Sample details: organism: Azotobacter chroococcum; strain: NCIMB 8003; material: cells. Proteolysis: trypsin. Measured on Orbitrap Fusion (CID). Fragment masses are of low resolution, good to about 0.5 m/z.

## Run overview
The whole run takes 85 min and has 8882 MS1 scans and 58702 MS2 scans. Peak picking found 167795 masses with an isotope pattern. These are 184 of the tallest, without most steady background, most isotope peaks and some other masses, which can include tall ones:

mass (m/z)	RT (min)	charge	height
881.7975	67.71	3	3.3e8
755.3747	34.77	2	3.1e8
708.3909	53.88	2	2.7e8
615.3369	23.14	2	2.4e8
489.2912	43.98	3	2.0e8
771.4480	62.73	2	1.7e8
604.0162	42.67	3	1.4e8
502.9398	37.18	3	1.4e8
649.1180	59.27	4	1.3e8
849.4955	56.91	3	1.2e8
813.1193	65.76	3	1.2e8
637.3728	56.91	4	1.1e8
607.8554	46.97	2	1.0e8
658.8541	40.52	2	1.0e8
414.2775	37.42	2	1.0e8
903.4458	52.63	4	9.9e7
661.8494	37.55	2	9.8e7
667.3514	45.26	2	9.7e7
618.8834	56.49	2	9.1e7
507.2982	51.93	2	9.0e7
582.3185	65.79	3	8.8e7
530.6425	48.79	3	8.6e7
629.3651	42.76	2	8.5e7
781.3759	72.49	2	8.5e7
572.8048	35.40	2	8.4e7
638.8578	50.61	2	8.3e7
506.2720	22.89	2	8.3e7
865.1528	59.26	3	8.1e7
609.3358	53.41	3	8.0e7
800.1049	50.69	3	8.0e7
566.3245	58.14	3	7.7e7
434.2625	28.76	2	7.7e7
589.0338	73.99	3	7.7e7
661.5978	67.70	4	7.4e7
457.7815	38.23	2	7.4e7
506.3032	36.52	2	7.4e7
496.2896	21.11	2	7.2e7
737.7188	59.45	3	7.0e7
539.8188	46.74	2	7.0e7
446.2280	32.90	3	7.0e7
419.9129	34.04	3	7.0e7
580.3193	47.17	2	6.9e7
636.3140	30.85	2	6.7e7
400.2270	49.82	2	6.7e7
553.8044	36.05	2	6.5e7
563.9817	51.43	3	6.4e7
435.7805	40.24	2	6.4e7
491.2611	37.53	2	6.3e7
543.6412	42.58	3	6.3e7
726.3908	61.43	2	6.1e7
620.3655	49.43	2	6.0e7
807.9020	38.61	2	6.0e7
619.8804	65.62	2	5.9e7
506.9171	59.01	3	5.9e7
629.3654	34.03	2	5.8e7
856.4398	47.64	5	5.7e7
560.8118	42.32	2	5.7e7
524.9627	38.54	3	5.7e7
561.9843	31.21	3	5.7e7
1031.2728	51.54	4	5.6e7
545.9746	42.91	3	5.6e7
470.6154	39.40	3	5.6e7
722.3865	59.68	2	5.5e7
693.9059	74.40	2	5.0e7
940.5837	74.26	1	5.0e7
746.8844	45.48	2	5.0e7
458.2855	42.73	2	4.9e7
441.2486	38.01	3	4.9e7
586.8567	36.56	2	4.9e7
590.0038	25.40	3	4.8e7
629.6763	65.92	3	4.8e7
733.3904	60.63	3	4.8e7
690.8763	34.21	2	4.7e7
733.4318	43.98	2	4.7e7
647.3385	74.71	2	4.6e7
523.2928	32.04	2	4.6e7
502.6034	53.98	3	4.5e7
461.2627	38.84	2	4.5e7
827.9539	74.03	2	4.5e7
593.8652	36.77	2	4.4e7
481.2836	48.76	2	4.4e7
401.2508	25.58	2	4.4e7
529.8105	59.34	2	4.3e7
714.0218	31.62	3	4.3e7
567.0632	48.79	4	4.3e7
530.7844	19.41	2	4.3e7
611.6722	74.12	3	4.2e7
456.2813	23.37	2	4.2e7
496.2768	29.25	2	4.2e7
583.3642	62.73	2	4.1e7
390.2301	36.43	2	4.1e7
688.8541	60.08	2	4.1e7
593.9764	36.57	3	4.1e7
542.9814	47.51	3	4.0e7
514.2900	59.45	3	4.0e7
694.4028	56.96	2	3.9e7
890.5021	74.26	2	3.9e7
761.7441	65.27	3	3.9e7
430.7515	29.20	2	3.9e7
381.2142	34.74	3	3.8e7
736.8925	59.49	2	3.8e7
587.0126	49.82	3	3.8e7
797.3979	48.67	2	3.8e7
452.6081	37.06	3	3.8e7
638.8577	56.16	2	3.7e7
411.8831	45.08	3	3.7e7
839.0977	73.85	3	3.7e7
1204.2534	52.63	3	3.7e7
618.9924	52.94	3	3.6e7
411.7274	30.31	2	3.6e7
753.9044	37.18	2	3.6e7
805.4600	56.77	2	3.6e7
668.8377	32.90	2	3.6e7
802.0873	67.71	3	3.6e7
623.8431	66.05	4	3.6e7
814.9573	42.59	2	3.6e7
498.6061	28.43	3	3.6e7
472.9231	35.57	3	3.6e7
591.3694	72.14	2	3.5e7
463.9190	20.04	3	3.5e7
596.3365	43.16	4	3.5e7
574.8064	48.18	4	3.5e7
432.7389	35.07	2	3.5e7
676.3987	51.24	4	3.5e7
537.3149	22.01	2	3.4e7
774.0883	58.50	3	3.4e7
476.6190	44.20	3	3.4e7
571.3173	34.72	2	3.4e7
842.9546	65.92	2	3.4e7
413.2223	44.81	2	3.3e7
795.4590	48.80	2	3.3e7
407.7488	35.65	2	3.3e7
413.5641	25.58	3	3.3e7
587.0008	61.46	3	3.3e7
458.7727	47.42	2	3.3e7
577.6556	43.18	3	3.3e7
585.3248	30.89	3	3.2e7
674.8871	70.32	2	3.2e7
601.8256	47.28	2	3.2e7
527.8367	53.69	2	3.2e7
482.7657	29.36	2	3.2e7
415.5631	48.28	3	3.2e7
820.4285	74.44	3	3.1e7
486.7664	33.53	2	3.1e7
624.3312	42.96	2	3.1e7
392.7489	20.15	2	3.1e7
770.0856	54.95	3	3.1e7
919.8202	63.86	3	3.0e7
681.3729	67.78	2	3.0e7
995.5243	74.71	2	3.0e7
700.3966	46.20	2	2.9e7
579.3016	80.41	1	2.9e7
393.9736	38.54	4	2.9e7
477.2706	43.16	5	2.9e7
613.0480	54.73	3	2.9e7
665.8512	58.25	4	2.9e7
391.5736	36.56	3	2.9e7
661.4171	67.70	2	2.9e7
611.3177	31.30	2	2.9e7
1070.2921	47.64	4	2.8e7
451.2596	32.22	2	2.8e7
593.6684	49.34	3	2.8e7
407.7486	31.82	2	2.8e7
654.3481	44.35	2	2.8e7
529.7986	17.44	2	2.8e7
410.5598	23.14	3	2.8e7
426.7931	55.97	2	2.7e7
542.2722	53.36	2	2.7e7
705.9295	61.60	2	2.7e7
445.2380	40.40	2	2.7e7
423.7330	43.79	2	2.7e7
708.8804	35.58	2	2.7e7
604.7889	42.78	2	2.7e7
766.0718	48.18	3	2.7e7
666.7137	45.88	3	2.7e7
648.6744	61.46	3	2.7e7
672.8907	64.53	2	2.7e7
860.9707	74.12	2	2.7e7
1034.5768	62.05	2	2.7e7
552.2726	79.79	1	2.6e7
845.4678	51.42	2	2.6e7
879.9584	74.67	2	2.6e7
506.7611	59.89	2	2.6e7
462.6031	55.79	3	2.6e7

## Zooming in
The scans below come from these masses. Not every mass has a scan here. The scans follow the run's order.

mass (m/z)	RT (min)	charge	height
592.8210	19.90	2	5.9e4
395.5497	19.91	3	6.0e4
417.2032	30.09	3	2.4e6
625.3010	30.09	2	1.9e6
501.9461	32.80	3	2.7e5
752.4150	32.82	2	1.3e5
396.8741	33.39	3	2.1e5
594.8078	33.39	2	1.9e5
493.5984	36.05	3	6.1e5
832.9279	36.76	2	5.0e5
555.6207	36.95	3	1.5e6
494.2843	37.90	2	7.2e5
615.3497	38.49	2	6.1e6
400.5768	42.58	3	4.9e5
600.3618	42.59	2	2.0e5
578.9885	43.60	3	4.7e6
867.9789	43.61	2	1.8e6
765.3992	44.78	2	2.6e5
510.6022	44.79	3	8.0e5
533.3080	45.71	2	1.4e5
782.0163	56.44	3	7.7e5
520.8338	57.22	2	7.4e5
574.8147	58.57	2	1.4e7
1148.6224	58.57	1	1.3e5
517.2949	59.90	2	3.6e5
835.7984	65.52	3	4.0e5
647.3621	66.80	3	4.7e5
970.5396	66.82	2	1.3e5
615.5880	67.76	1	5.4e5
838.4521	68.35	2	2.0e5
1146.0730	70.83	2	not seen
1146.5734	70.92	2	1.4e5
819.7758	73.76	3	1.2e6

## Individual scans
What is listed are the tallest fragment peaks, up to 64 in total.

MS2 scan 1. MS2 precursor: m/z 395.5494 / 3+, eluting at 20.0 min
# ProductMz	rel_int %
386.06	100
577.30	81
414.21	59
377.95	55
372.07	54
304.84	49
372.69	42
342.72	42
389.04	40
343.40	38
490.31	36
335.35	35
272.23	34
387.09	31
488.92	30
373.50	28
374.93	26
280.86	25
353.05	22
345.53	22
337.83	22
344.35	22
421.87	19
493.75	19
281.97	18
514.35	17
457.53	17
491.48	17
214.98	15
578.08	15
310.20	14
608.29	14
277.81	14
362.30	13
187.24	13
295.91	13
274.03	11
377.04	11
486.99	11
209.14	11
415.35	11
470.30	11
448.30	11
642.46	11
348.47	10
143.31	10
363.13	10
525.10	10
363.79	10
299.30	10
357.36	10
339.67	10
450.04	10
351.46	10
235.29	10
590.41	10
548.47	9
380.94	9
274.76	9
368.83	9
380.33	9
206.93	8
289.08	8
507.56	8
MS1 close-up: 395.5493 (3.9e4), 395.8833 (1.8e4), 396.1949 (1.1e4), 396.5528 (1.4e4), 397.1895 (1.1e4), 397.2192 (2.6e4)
Labelled peaks: 386.06 [b_7++], 577.30 [y_5+], 414.21 [y_4+], 372.07 [y_10+++], 304.84 [b_6++], 343.40 [y_3+], 272.23 [y_2+], 488.92 [y_9++], 421.87 [b_8++], 457.53 [b_9++], 608.29 [b_6+], 209.14 [b_2+], 415.35 [y_4+ isotope], 289.08 [y_5++]
Top hit: AHKGVDYAAPR - 99%

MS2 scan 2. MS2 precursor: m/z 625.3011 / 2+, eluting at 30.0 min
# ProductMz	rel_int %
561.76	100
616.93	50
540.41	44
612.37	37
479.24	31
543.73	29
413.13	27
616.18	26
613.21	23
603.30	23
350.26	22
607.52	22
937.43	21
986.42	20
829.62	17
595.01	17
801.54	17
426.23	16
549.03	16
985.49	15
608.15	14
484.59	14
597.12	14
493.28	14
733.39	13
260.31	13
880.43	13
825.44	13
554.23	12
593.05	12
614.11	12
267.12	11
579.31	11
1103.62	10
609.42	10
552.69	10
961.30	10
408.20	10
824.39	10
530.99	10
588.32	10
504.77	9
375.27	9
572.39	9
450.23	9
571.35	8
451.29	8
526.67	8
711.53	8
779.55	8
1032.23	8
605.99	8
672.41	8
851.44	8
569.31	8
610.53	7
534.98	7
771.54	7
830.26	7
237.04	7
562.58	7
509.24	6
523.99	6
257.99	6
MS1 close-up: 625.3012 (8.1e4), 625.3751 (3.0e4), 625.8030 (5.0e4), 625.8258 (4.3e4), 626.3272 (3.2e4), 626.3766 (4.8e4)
Labelled peaks: 612.37 [y_5+], 616.18 [prec-H2O++], 426.23 [y_4+], 985.49 [y_8+], 493.28 [y_8++], 825.44 [y_7+], 1103.62 [b_9+], 961.30 [b_7+], 408.20 [y_4-H2O+], 824.39 [b_6+], 711.53 [y_6+], 1032.23 [b_8+], 534.98 [y_9-H2O++], 237.04 [a_2+]
Top hit: YTC(cam)NVWHAAK - 99%

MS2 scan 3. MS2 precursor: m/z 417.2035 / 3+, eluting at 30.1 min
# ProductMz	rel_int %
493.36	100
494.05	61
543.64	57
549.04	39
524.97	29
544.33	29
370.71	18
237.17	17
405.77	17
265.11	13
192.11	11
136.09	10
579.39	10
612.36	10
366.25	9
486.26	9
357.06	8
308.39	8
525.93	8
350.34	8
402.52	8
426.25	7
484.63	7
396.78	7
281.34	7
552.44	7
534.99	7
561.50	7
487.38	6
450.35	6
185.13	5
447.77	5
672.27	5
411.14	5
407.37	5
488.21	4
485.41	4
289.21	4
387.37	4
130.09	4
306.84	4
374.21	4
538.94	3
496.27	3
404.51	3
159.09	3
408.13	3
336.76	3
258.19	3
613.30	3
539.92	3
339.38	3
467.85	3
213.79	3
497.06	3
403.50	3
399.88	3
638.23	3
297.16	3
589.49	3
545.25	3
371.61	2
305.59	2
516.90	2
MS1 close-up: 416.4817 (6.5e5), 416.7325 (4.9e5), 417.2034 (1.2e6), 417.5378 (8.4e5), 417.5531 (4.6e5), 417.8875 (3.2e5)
The same neutral mass as scan 2, at another charge and at about the same time. The peaks in common include that scan's y_4+, y_5+ and y_8++.
Labelled peaks: 493.36 [y_8++], 543.64 [y_9++], 237.17 [a_2+], 265.11 [b_2+], 136.09 [imm(Y)], 612.36 [y_5+], 426.25 [y_4+], 289.21 [y_3+], 159.09 [imm(W)], 613.30 [y_5+ isotope], 638.23 [b_5+]
Top hit: YTC(cam)NVWHAAK - 99%

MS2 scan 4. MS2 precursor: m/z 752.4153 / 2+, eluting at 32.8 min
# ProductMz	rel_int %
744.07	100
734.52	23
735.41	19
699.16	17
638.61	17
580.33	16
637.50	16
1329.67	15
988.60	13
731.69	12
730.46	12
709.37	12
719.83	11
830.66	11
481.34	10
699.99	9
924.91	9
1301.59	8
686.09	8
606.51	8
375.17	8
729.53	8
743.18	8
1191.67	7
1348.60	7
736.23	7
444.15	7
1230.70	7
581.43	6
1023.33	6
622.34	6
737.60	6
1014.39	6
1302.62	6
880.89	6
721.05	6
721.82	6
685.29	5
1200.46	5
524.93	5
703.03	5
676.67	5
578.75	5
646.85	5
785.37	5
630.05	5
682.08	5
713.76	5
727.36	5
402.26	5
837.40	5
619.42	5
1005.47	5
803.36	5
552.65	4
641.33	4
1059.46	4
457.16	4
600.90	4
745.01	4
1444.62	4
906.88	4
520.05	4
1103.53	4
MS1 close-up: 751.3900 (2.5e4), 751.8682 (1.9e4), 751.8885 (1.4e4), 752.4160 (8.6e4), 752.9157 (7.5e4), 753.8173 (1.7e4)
Labelled peaks: 580.33 [b_6+], 1329.67 [b_13+], 988.60 [b_10+], 830.66 [b_8+], 481.34 [b_5+], 1191.67 [y_11+], 1230.70 [b_12+], 581.43 [b_6+ isotope], 402.26 [y_3+], 837.40 [y_7+], 1005.47 [y_9-H2O+]
Top hit: RGVPAVSYTGNQVR - 99%

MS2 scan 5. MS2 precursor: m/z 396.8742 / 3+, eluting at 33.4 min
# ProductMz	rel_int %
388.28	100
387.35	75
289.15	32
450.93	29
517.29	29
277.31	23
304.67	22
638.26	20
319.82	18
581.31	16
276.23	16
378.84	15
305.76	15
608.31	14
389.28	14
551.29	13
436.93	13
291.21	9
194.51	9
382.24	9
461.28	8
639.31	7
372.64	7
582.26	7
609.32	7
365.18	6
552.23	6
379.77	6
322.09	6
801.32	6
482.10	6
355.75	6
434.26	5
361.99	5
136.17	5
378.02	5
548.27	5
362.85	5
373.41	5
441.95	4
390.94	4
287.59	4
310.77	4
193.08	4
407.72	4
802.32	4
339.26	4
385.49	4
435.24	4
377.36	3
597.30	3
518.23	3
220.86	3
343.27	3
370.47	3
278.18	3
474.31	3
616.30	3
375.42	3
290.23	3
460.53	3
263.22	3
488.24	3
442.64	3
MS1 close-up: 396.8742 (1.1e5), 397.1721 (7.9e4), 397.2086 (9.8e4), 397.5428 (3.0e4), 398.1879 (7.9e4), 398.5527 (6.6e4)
Labelled peaks: 388.28 [y_3+], 289.15 [y_2+], 450.93 [b_8++], 304.67 [y_5++], 638.26 [b_6+], 319.82 [b_6++], 581.31 [b_5+], 276.23 [y_4++], 608.31 [y_5+], 389.28 [y_3+ isotope], 551.29 [y_4+], 291.21 [b_5++], 639.31 [b_6+ isotope], 582.26 [b_5+ isotope], 609.32 [y_5+ isotope], 552.23 [y_4+ isotope], 801.32 [b_7+], 802.32 [b_7+ isotope], 488.24 [y_8++]
Top hit: GRFGYGYVNR - 99%

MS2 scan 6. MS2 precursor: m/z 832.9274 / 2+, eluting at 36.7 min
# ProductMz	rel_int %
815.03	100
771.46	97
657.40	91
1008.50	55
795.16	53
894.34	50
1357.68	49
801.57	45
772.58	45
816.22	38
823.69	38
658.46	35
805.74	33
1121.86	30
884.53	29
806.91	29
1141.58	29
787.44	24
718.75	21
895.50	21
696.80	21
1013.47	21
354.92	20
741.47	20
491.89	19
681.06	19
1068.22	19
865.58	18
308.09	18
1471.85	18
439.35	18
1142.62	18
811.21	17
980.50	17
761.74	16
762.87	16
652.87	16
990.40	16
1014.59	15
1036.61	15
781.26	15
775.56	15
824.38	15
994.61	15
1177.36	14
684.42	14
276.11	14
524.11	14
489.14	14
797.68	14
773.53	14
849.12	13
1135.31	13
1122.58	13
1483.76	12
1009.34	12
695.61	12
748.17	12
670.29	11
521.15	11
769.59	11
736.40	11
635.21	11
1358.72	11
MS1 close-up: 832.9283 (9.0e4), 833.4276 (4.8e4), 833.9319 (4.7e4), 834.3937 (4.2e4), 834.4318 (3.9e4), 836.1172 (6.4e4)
Labelled peaks: 771.46 [y_7+], 657.40 [y_6+], 1008.50 [b_9+], 894.34 [b_8+], 1357.68 [y_12+], 772.58 [y_7+ isotope], 823.69 [prec-H2O++], 658.46 [y_6+ isotope], 884.53 [y_8+], 1141.58 [y_10+], 895.50 [b_8+ isotope], 308.09 [b_3+], 1142.62 [y_10+ isotope], 980.50 [a_9+], 990.40 [b_9-H2O+], 781.26 [b_7+], 276.11 [y_2+], 489.14 [y_4+], 1009.34 [b_9+ isotope], 695.61 [b_13++], 635.21 [b_6-H2O+], 1358.72 [y_12+ isotope]
Top hit: GHLSEEQLNPANVEK - 99%

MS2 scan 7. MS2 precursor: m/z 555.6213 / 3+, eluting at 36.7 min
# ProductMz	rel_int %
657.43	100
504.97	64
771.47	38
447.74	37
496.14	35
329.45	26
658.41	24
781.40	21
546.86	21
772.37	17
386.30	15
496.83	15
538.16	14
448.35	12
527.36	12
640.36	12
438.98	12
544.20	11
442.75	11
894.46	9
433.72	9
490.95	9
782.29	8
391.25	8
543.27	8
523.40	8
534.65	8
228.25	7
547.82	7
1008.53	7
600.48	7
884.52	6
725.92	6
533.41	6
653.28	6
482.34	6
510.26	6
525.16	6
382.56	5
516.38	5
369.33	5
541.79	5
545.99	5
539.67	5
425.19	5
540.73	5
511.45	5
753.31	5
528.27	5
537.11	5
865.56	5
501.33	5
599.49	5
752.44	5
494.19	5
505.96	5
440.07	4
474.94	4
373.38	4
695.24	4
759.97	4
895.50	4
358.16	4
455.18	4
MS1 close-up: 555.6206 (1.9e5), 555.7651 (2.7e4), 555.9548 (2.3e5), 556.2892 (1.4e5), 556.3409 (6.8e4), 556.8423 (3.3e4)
Same neutral mass as scan 6, in a different charge state and at about the same time. Recurring here: scan 6's b_7+, b_8+, b_9+, y_6+, y_7+ and y_8+.
Labelled peaks: 657.43 [y_6+], 504.97 [b_9++], 771.47 [y_7+], 447.74 [b_8++], 329.45 [y_6++], 658.41 [y_6+ isotope], 781.40 [b_7+], 772.37 [y_7+ isotope], 386.30 [y_7++], 640.36 [y_6-NH3+], 438.98 [b_8-H2O++], 442.75 [y_8++], 894.46 [b_8+], 782.29 [b_7+ isotope], 391.25 [b_7++], 543.27 [y_5-NH3+], 1008.53 [b_9+], 884.52 [y_8+], 653.28 [b_6+], 759.97 [b_14++], 895.50 [b_8+ isotope]
Top hit: GHLSEEQLNPANVEK - 90%

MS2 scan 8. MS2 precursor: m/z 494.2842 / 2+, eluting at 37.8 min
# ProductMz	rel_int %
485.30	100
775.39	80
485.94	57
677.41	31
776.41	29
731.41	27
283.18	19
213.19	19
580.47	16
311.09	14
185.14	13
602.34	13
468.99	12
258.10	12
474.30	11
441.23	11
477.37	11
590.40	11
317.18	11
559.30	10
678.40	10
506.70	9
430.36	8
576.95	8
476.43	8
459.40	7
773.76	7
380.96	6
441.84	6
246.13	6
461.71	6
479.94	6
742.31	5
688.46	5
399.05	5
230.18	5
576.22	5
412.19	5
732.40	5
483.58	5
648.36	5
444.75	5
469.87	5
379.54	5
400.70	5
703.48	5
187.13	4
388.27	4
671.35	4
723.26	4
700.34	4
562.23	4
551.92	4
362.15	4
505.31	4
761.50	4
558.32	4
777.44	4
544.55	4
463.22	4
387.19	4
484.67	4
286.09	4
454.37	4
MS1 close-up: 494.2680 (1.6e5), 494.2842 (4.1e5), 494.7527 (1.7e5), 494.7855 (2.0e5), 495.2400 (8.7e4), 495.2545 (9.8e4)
Labelled peaks: 485.30 [prec-H2O++], 775.39 [y_7+], 776.41 [y_7+ isotope], 283.18 [b_3-NH3+], 213.19 [b_2+], 185.14 [a_2+], 317.18 [y_3+], 559.30 [y_5+], 430.36 [y_4+], 246.13 [y_2+], 742.31 [b_7+], 558.32 [b_5+]
Top hit: VLSEELAAR - 99%

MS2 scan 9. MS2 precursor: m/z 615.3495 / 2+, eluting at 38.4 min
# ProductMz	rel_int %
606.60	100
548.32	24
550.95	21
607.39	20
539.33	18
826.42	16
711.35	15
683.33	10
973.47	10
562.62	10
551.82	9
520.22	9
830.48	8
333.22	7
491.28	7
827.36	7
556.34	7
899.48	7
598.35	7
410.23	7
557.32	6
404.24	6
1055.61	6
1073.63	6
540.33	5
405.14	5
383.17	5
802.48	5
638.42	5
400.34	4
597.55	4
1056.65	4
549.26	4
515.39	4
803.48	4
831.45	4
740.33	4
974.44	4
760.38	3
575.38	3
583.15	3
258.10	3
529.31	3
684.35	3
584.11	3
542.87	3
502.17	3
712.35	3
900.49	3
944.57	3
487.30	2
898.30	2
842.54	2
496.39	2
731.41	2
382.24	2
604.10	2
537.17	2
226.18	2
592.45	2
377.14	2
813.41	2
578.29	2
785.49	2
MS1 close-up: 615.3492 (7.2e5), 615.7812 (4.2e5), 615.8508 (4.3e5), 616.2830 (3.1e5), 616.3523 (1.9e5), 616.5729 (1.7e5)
Labelled peaks: nothing assigned
Top hit: unassigned

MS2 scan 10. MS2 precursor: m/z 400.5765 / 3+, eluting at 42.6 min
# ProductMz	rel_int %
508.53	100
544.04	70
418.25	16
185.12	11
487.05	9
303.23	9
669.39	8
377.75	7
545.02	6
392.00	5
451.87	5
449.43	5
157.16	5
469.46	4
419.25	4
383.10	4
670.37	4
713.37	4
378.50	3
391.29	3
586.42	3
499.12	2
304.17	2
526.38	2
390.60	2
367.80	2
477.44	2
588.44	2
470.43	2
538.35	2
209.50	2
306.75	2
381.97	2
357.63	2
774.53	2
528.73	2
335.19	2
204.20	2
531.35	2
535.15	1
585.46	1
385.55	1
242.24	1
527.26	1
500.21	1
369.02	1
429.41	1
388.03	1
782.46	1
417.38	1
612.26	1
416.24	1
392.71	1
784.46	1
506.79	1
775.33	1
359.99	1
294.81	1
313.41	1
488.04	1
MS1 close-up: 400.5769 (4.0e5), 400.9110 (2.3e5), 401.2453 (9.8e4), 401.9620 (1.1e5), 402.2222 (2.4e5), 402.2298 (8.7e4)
Labelled peaks: 508.53 [y_10++], 544.04 [y_11++], 418.25 [y_4+], 185.12 [b_2+], 303.23 [y_3+], 669.39 [b_7+], 392.00 [b_8++], 451.87 [y_9++], 449.43 [b_9++], 157.16 [a_2+], 419.25 [y_4+ isotope], 670.37 [b_7+ isotope], 588.44 [y_6+]
Top hit: IALKDAGIDVGK - 99%

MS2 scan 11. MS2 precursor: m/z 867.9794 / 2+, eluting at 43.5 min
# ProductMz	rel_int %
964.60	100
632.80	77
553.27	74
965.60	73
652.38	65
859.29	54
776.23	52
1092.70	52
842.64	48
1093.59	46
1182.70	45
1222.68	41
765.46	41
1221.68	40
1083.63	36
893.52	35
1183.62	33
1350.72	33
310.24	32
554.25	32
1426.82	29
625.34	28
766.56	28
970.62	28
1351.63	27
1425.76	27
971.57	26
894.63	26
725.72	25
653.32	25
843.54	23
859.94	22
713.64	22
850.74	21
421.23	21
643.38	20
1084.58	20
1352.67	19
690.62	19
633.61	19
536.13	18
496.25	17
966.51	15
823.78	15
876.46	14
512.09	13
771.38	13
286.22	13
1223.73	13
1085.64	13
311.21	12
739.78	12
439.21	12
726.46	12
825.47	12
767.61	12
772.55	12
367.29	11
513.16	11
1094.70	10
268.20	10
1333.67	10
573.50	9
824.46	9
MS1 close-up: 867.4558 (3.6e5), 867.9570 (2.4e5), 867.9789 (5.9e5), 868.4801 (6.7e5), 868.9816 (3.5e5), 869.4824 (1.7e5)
Labelled peaks: 964.60 [y_8+], 553.27 [y_4+], 965.60 [y_8+ isotope], 652.38 [y_5+], 859.29 [prec-H2O++], 776.23 [y_13++], 1092.70 [y_9+], 842.64 [b_8+], 1182.70 [b_11+], 765.46 [y_6+], 1221.68 [y_10+], 1083.63 [b_10+], 893.52 [y_7+], 1183.62 [b_11+ isotope], 1350.72 [y_11+], 310.24 [y_2+], 554.25 [y_4+ isotope], 1426.82 [b_13+ isotope], 625.34 [b_6-H2O+], 970.62 [b_9+], 1351.63 [y_11+ isotope], 1425.76 [b_13+], 894.63 [y_7+ isotope], 725.72 [y_12++], 653.32 [y_5+ isotope], 843.54 [b_8+ isotope], 713.64 [b_13++], 421.23 [y_3-H2O+], 643.38 [b_6+], 1084.58 [b_10+ isotope], 496.25 [b_5-H2O+], 876.46 [y_7-NH3+], 771.38 [b_7+], 286.22 [b_3+], 439.21 [y_3+], 825.47 [b_8-NH3+], 367.29 [b_4-H2O+], 268.20 [b_3-H2O+], 1333.67 [y_11-NH3+], 824.46 [b_8-H2O+]
Top hit: ALTVEEKAQIVNEYK - 99%

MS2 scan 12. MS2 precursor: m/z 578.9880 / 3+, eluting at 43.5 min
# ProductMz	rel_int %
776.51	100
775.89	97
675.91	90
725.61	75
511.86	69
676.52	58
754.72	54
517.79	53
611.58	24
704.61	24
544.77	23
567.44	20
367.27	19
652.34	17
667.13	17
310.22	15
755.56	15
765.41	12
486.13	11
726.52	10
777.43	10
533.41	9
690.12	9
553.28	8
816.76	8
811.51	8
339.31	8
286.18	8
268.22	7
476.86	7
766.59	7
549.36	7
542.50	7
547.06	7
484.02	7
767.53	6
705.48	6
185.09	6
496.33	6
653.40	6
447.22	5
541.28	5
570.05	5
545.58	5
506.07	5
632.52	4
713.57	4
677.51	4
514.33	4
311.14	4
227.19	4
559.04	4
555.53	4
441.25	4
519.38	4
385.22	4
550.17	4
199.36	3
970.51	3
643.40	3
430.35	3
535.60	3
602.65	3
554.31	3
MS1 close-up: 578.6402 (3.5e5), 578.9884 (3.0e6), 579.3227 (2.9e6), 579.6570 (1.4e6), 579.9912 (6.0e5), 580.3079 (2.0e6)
The same neutral mass as scan 11, at another charge and at about the same time. The peaks in common include scan 11's b_9+, b_13++, y_2+, y_4+, y_5+, y_6+, y_12++ and y_13++.
Labelled peaks: 775.89 [y_13++], 675.91 [y_11++], 725.61 [y_12++], 517.79 [y_13+++], 611.58 [y_10++], 704.61 [b_13-H2O++], 367.27 [b_4-H2O+], 652.34 [y_5+], 667.13 [y_11-H2O++], 310.22 [y_2+], 765.41 [y_6+], 486.13 [b_9++], 533.41 [b_10-H2O++], 553.28 [y_4+], 286.18 [b_3+], 766.59 [y_6+ isotope], 542.50 [b_10++], 547.06 [y_9++], 185.09 [b_2+], 496.33 [b_5-H2O+], 653.40 [y_5+ isotope], 447.22 [y_7++], 713.57 [b_13++], 514.33 [b_5+], 385.22 [b_4+], 970.51 [b_9+], 643.40 [b_6+], 554.31 [y_4+ isotope]
Top hit: ALTVEEKAQIVNEYK - 99%

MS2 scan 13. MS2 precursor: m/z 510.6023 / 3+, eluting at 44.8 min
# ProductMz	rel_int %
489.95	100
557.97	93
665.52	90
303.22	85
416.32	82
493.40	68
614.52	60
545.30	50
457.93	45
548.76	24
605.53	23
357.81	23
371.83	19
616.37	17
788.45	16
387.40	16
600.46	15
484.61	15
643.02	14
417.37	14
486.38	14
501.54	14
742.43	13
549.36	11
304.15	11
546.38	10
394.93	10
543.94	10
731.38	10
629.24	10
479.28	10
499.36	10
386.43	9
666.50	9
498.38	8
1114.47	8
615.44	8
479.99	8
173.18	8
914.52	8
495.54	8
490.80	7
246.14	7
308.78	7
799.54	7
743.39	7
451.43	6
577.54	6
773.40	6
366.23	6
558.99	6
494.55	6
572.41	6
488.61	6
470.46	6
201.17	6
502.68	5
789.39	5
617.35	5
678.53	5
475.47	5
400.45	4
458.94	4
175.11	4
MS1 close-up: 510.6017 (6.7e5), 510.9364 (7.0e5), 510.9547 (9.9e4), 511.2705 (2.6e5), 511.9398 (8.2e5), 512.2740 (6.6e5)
Labelled peaks: 557.97 [b_11++], 303.22 [y_3+], 416.32 [y_4+], 493.40 [b_10++], 614.52 [b_12++], 545.30 [y_5+], 457.93 [b_9++], 548.76 [b_11-H2O++], 605.53 [b_12-H2O++], 371.83 [b_7++], 616.37 [y_6+], 788.45 [y_8+], 643.02 [b_13++], 417.37 [y_4+ isotope], 742.43 [b_7+], 546.38 [y_5+ isotope], 394.93 [y_8++], 731.38 [y_7+], 629.24 [b_6+], 1114.47 [b_11+], 914.52 [b_9+], 246.14 [y_2+], 308.78 [y_6++], 799.54 [b_8+], 743.39 [b_7+ isotope], 451.43 [y_9++], 366.23 [y_7++], 789.39 [y_8+ isotope], 617.35 [y_6+ isotope], 678.53 [b_14++], 400.45 [b_8++], 175.11 [y_1+]
Top hit: AGHLSYLGDAEIGAR - 99%

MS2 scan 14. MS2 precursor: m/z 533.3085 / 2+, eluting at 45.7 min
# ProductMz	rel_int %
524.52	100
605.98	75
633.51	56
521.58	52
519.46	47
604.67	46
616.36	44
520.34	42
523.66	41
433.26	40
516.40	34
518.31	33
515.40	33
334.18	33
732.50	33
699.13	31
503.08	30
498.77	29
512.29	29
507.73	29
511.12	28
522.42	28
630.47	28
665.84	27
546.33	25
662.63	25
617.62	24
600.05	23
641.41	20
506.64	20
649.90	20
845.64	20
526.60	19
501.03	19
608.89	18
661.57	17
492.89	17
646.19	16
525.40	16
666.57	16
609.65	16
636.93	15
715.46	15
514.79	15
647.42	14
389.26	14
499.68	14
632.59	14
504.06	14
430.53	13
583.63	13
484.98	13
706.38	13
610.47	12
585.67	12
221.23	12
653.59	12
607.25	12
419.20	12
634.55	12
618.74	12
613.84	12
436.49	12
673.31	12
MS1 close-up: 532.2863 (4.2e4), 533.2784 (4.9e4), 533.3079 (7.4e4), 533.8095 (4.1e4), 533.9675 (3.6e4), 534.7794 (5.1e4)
Labelled peaks: 524.52 [prec-H2O++], 633.51 [y_6+], 520.34 [y_5+], 433.26 [b_4+], 334.18 [b_3+], 732.50 [y_7+], 546.33 [b_5+], 845.64 [y_8+], 715.46 [y_7-NH3+], 221.23 [b_2+], 419.20 [y_4+], 634.55 [y_6+ isotope]
Top hit: GYLVLTTGNK - 99%

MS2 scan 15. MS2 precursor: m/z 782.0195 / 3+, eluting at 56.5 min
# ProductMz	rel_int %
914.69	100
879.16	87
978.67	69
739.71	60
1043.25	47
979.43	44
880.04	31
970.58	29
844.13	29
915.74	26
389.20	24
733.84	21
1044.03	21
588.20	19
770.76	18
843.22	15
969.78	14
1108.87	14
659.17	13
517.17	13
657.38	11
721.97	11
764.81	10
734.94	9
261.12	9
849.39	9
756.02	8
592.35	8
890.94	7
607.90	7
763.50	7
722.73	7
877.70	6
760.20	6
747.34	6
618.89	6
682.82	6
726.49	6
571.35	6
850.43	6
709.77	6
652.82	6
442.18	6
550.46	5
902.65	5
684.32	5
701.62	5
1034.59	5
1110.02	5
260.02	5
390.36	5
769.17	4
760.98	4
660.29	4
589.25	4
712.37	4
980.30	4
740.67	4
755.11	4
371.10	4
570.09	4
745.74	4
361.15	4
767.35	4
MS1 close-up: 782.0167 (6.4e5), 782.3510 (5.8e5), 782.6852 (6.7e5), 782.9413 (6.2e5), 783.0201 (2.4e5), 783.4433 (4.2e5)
Labelled peaks: 914.69 [y_15++], 879.16 [y_14++], 978.67 [y_16++], 1043.25 [y_17++], 389.20 [b_4+], 588.20 [b_6+], 843.22 [y_13++], 1108.87 [y_18++], 659.17 [b_7+], 517.17 [b_5+], 657.38 [y_10++], 721.97 [y_11++], 849.39 [y_6+], 592.35 [y_4+], 607.90 [y_9++], 760.20 [y_5-H2O+], 850.43 [y_6+ isotope], 260.02 [b_3+], 390.36 [b_4+ isotope], 660.29 [b_7+ isotope], 589.25 [b_6+ isotope], 371.10 [b_4-H2O+]
Top hit: GAMEQAANEEVDHLAWC(cam)EQR - 99%

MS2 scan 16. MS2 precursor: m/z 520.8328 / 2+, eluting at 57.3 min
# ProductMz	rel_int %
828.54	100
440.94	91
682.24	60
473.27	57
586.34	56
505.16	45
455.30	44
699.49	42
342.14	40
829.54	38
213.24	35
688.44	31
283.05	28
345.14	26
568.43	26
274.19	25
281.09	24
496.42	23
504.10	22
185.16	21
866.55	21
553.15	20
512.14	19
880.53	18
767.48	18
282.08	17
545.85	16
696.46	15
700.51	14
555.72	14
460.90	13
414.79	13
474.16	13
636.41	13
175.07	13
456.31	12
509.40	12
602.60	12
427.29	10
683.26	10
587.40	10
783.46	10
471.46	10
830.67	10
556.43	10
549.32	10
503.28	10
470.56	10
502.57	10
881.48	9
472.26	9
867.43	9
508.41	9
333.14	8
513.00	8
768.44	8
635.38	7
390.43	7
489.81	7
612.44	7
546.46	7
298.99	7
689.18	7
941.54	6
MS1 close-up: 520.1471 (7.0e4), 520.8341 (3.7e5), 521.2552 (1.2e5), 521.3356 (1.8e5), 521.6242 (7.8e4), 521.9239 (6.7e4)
Labelled peaks: 828.54 [y_7+], 473.27 [y_4+], 586.34 [y_5+], 455.30 [b_4+], 699.49 [y_6+], 342.14 [b_3+], 829.54 [y_7+ isotope], 213.24 [b_2+], 345.14 [y_3+], 568.43 [b_5+], 274.19 [y_2+], 185.16 [a_2+], 866.55 [b_8+], 767.48 [b_7+], 696.46 [b_6+], 700.51 [y_6+ isotope], 414.79 [y_7++], 474.16 [y_4+ isotope], 175.07 [y_1+], 427.29 [a_4+], 587.40 [y_5+ isotope], 471.46 [y_8++], 867.43 [b_8+ isotope], 768.44 [b_7+ isotope], 941.54 [y_8+]
Top hit: VLEIIQAVR - 99%

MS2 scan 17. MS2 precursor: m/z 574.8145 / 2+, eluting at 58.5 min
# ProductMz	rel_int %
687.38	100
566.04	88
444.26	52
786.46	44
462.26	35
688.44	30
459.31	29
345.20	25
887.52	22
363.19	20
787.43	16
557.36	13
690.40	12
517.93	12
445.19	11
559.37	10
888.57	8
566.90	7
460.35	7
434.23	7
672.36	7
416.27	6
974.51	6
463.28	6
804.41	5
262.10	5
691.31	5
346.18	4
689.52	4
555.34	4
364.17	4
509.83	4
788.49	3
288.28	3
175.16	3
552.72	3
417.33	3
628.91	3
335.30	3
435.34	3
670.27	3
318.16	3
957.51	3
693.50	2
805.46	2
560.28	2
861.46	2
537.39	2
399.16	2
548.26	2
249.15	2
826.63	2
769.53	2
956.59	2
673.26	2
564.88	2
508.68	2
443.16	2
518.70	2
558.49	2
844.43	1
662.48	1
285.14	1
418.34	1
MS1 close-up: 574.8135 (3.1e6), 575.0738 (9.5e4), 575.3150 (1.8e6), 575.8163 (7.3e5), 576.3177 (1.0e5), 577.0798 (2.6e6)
Labelled peaks: 687.38 [y_6+], 566.04 [prec-H2O++], 444.26 [y_8++ or b_5-H2O+], 786.46 [y_7+], 462.26 [b_5+], 688.44 [y_6+ isotope], 459.31 [y_4+], 345.20 [y_3+ or b_4-H2O+], 887.52 [y_8+], 363.19 [b_4+], 787.43 [y_7+ isotope], 690.40 [b_7+], 517.93 [y_9++], 559.37 [b_6-H2O+], 888.57 [y_8+ isotope], 460.35 [y_4+ isotope], 434.23 [a_5+], 672.36 [b_7-H2O+], 974.51 [b_10+], 463.28 [b_5+ isotope], 804.41 [b_8+], 262.10 [b_3+], 691.31 [b_7+ isotope], 555.34 [y_5-NH3+], 364.17 [b_4+ isotope], 288.28 [y_2+], 175.16 [y_1+], 957.51 [b_10-NH3+], 805.46 [b_8+ isotope], 560.28 [b_6-H2O+ isotope], 861.46 [b_9+], 673.26 [b_7-H2O+ isotope], 844.43 [b_9-NH3+]
Top hit: GGFTVDINGIR - 99%

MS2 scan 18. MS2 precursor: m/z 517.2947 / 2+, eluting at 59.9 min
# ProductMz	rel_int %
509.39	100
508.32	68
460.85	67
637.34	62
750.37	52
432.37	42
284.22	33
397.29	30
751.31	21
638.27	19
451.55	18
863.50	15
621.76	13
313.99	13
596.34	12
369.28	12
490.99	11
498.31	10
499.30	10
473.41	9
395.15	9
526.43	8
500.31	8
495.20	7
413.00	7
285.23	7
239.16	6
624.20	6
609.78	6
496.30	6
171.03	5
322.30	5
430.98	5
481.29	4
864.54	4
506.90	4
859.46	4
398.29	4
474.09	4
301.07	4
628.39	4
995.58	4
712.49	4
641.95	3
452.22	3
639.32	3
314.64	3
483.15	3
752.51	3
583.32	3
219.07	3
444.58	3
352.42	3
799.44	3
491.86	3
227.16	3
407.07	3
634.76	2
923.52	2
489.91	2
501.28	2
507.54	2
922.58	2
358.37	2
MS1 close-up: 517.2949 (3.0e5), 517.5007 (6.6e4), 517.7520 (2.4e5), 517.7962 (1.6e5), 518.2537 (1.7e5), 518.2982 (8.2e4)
Labelled peaks: 637.34 [y_5+], 750.37 [y_6+], 432.37 [y_7++], 284.22 [b_3+], 397.29 [b_4+], 751.31 [y_6+ isotope], 638.27 [y_5+ isotope], 863.50 [y_7+], 369.28 [a_4+], 526.43 [b_5+], 322.30 [y_2+], 864.54 [y_7+ isotope], 859.46 [b_8+], 398.29 [b_4+ isotope], 712.49 [b_7+], 583.32 [b_6+]
Top hit: GLLLEGEFR - 99%

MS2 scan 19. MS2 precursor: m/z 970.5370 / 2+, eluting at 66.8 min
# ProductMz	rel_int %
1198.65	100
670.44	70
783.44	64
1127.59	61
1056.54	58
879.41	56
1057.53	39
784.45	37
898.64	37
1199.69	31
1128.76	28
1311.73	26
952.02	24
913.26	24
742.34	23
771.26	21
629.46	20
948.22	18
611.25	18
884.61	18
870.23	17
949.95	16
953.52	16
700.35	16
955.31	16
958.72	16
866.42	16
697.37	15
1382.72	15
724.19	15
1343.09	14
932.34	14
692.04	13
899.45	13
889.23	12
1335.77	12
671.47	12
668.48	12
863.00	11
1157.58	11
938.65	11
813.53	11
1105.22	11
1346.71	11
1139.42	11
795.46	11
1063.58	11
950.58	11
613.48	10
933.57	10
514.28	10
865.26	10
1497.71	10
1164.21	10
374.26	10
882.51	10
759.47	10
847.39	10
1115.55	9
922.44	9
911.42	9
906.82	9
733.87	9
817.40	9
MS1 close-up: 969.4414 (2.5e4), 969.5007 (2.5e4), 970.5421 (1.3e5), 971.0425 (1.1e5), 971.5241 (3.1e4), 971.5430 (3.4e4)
Labelled peaks: 1198.65 [y_13+], 670.44 [y_7+], 783.44 [y_8+], 1127.59 [y_12+], 1056.54 [y_11+], 1057.53 [y_11+ isotope], 784.45 [y_8+ isotope], 898.64 [y_9+], 1199.69 [y_13+ isotope], 1128.76 [y_12+ isotope], 1311.73 [y_14+], 742.34 [b_7+], 629.46 [b_6+], 611.25 [b_6-H2O+], 884.61 [b_9+], 953.52 [b_10-H2O+], 866.42 [b_9-H2O+], 1382.72 [y_15+], 692.04 [y_15++], 899.45 [y_9+ isotope], 671.47 [y_7+ isotope], 1157.58 [b_12+], 813.53 [b_8+], 795.46 [b_8-H2O+], 1497.71 [y_16+], 374.26 [y_4+]
Top hit: SELIDAIAASADIPKAAAGR - 99%

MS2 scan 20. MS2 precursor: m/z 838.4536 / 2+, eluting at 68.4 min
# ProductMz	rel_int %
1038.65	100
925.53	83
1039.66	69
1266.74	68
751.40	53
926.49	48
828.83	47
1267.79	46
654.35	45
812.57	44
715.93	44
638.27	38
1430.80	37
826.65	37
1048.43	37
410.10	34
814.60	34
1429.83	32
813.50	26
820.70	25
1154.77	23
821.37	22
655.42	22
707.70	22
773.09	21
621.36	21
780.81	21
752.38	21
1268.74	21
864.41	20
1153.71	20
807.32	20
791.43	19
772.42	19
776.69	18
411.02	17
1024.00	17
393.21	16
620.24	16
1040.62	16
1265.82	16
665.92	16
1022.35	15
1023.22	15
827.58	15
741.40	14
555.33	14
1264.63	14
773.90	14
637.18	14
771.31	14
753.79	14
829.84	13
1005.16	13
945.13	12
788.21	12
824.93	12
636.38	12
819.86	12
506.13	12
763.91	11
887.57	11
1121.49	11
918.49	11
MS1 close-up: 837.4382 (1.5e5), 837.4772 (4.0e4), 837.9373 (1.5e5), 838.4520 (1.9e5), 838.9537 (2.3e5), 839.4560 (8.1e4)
Labelled peaks: 1038.65 [b_10+], 925.53 [b_9+], 1039.66 [b_10+ isotope], 1266.74 [b_12+], 751.40 [y_6+], 926.49 [b_9+ isotope], 1267.79 [b_12+ isotope], 654.35 [b_6+], 812.57 [b_8+], 638.27 [y_5+], 410.10 [y_3+], 1429.83 [b_13+], 813.50 [b_8+ isotope], 655.42 [b_6+ isotope], 752.38 [y_6+ isotope], 864.41 [y_7+], 1153.71 [b_11+], 772.42 [b_14++], 620.24 [y_5-H2O+], 741.40 [b_7+], 555.33 [b_5+], 636.38 [b_6-H2O+], 1121.49 [y_10+], 918.49 [y_8-NH3+]
Top hit: VRNNAVSAIIDLYNN - 99%

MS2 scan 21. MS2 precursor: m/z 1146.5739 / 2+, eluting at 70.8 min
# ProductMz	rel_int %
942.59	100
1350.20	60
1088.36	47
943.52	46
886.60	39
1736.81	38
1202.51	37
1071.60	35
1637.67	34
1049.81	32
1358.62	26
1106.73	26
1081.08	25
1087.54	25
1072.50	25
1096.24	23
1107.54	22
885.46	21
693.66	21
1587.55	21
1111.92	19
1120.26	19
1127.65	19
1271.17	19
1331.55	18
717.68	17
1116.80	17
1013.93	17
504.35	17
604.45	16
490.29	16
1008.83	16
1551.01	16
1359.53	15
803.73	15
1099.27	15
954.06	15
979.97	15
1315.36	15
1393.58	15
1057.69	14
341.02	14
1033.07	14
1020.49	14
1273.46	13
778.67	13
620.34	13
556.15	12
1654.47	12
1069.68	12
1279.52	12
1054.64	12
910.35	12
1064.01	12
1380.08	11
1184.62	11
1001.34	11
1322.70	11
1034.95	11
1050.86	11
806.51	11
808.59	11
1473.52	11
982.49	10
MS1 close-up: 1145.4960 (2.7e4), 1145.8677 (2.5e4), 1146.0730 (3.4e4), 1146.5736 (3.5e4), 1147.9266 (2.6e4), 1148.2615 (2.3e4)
Labelled peaks: 942.59 [y_9+], 943.52 [y_9+ isotope], 1202.51 [b_11-H2O+], 1071.60 [y_10+], 1358.62 [y_13+], 1072.50 [y_10+ isotope], 885.46 [y_8+], 1331.55 [b_12-H2O+], 490.29 [y_4+], 1359.53 [y_13+ isotope], 1020.49 [b_9+], 556.15 [b_5+], 1184.62 [y_11+], 1473.52 [y_14+]
Top hit: VDDLIVYDSSIEGPANIDEAR picked at isotope +1 - 99%

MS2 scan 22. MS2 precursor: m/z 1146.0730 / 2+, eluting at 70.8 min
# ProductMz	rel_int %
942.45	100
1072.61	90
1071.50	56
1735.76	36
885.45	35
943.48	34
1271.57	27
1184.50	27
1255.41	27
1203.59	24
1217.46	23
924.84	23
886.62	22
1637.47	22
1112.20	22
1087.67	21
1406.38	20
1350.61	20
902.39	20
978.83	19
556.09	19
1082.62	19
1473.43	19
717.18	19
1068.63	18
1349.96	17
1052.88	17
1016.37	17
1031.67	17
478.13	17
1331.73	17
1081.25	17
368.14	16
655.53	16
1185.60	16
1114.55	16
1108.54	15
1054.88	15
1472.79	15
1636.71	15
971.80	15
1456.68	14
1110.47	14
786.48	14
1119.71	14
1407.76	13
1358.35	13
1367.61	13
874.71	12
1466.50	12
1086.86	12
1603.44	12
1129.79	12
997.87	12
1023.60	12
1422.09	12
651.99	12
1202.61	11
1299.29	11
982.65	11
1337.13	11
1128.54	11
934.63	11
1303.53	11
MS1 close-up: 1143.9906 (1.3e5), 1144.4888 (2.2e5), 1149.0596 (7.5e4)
Labelled peaks: 942.45 [y_9+], 1071.50 [y_10+], 1735.76 [y_16+], 885.45 [y_8+], 943.48 [y_9+ isotope], 1271.57 [y_12+], 1184.50 [y_11+], 924.84 [y_17++], 886.62 [y_8+ isotope], 556.09 [b_5+], 1473.43 [y_14+], 717.18 [y_6+], 655.53 [b_6+], 1185.60 [y_11+ isotope], 1636.71 [y_15+], 1456.68 [y_14-NH3+], 1358.35 [y_13+], 1202.61 [b_11-H2O+]
Top hit: VDDLIVYDSSIEGPANIDEAR - 99%

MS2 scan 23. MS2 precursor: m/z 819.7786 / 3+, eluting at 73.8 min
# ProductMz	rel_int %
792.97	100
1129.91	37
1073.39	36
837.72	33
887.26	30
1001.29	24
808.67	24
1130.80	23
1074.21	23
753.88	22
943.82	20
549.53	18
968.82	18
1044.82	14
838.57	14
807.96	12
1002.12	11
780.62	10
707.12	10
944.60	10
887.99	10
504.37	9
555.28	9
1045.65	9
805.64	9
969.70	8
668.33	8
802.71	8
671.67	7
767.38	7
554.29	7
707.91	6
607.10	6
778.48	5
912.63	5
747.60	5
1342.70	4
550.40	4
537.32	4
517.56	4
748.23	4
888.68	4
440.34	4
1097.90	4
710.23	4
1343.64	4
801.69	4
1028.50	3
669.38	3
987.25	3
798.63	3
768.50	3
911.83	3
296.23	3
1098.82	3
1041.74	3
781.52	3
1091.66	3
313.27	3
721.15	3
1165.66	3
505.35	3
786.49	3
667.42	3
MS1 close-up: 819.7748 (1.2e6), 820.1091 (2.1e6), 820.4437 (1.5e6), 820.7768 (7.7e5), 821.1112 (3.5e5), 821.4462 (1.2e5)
Labelled peaks: 1129.91 [y_21++], 1073.39 [y_20++], 837.72 [y_15++], 887.26 [y_16++], 1001.29 [y_18++], 943.82 [y_17++], 549.53 [y_10++], 1044.82 [y_19++], 780.62 [y_14++], 707.12 [y_13++], 504.37 [y_4+], 555.28 [b_6-NH3+], 668.33 [b_7-NH3+], 767.38 [b_8-NH3+], 554.29 [b_6-H2O+], 607.10 [y_11++], 1342.70 [b_13-H2O+], 1028.50 [b_10-NH3+], 669.38 [b_7-NH3+ isotope], 768.50 [b_8-NH3+ isotope], 296.23 [b_3-NH3+], 313.27 [b_3+], 505.35 [y_4+ isotope], 667.42 [b_7-H2O+]
Top hit: QALGSDLVNFAEDGRGPLLPM(ox)LK - 99%

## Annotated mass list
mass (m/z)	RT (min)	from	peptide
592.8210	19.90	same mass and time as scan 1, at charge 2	AHKGVDYAAPR
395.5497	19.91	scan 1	AHKGVDYAAPR
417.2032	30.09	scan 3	YTC(cam)NVWHAAK
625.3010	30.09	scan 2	YTC(cam)NVWHAAK
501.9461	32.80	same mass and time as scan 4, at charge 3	RGVPAVSYTGNQVR
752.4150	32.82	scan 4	RGVPAVSYTGNQVR
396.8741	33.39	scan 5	GRFGYGYVNR
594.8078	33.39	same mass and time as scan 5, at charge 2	GRFGYGYVNR
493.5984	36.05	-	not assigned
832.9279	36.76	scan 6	GHLSEEQLNPANVEK
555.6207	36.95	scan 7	GHLSEEQLNPANVEK
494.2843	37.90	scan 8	VLSEELAAR
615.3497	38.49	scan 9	not assigned
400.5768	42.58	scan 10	IALKDAGIDVGK
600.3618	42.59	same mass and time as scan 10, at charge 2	IALKDAGIDVGK
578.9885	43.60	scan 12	ALTVEEKAQIVNEYK
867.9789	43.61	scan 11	ALTVEEKAQIVNEYK
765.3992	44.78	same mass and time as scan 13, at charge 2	AGHLSYLGDAEIGAR
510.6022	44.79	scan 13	AGHLSYLGDAEIGAR
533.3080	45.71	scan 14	GYLVLTTGNK
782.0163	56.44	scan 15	GAMEQAANEEVDHLAWC(cam)EQR
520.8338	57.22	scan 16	VLEIIQAVR
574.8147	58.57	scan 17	GGFTVDINGIR
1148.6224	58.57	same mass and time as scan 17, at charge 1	GGFTVDINGIR
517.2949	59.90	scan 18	GLLLEGEFR
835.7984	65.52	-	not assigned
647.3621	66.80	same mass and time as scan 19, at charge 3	SELIDAIAASADIPKAAAGR
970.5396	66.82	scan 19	SELIDAIAASADIPKAAAGR
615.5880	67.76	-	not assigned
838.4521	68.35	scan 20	VRNNAVSAIIDLYNN
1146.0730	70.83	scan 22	VDDLIVYDSSIEGPANIDEAR
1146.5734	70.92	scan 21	VDDLIVYDSSIEGPANIDEAR picked at isotope +1
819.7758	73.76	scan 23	QALGSDLVNFAEDGRGPLLPM(ox)LK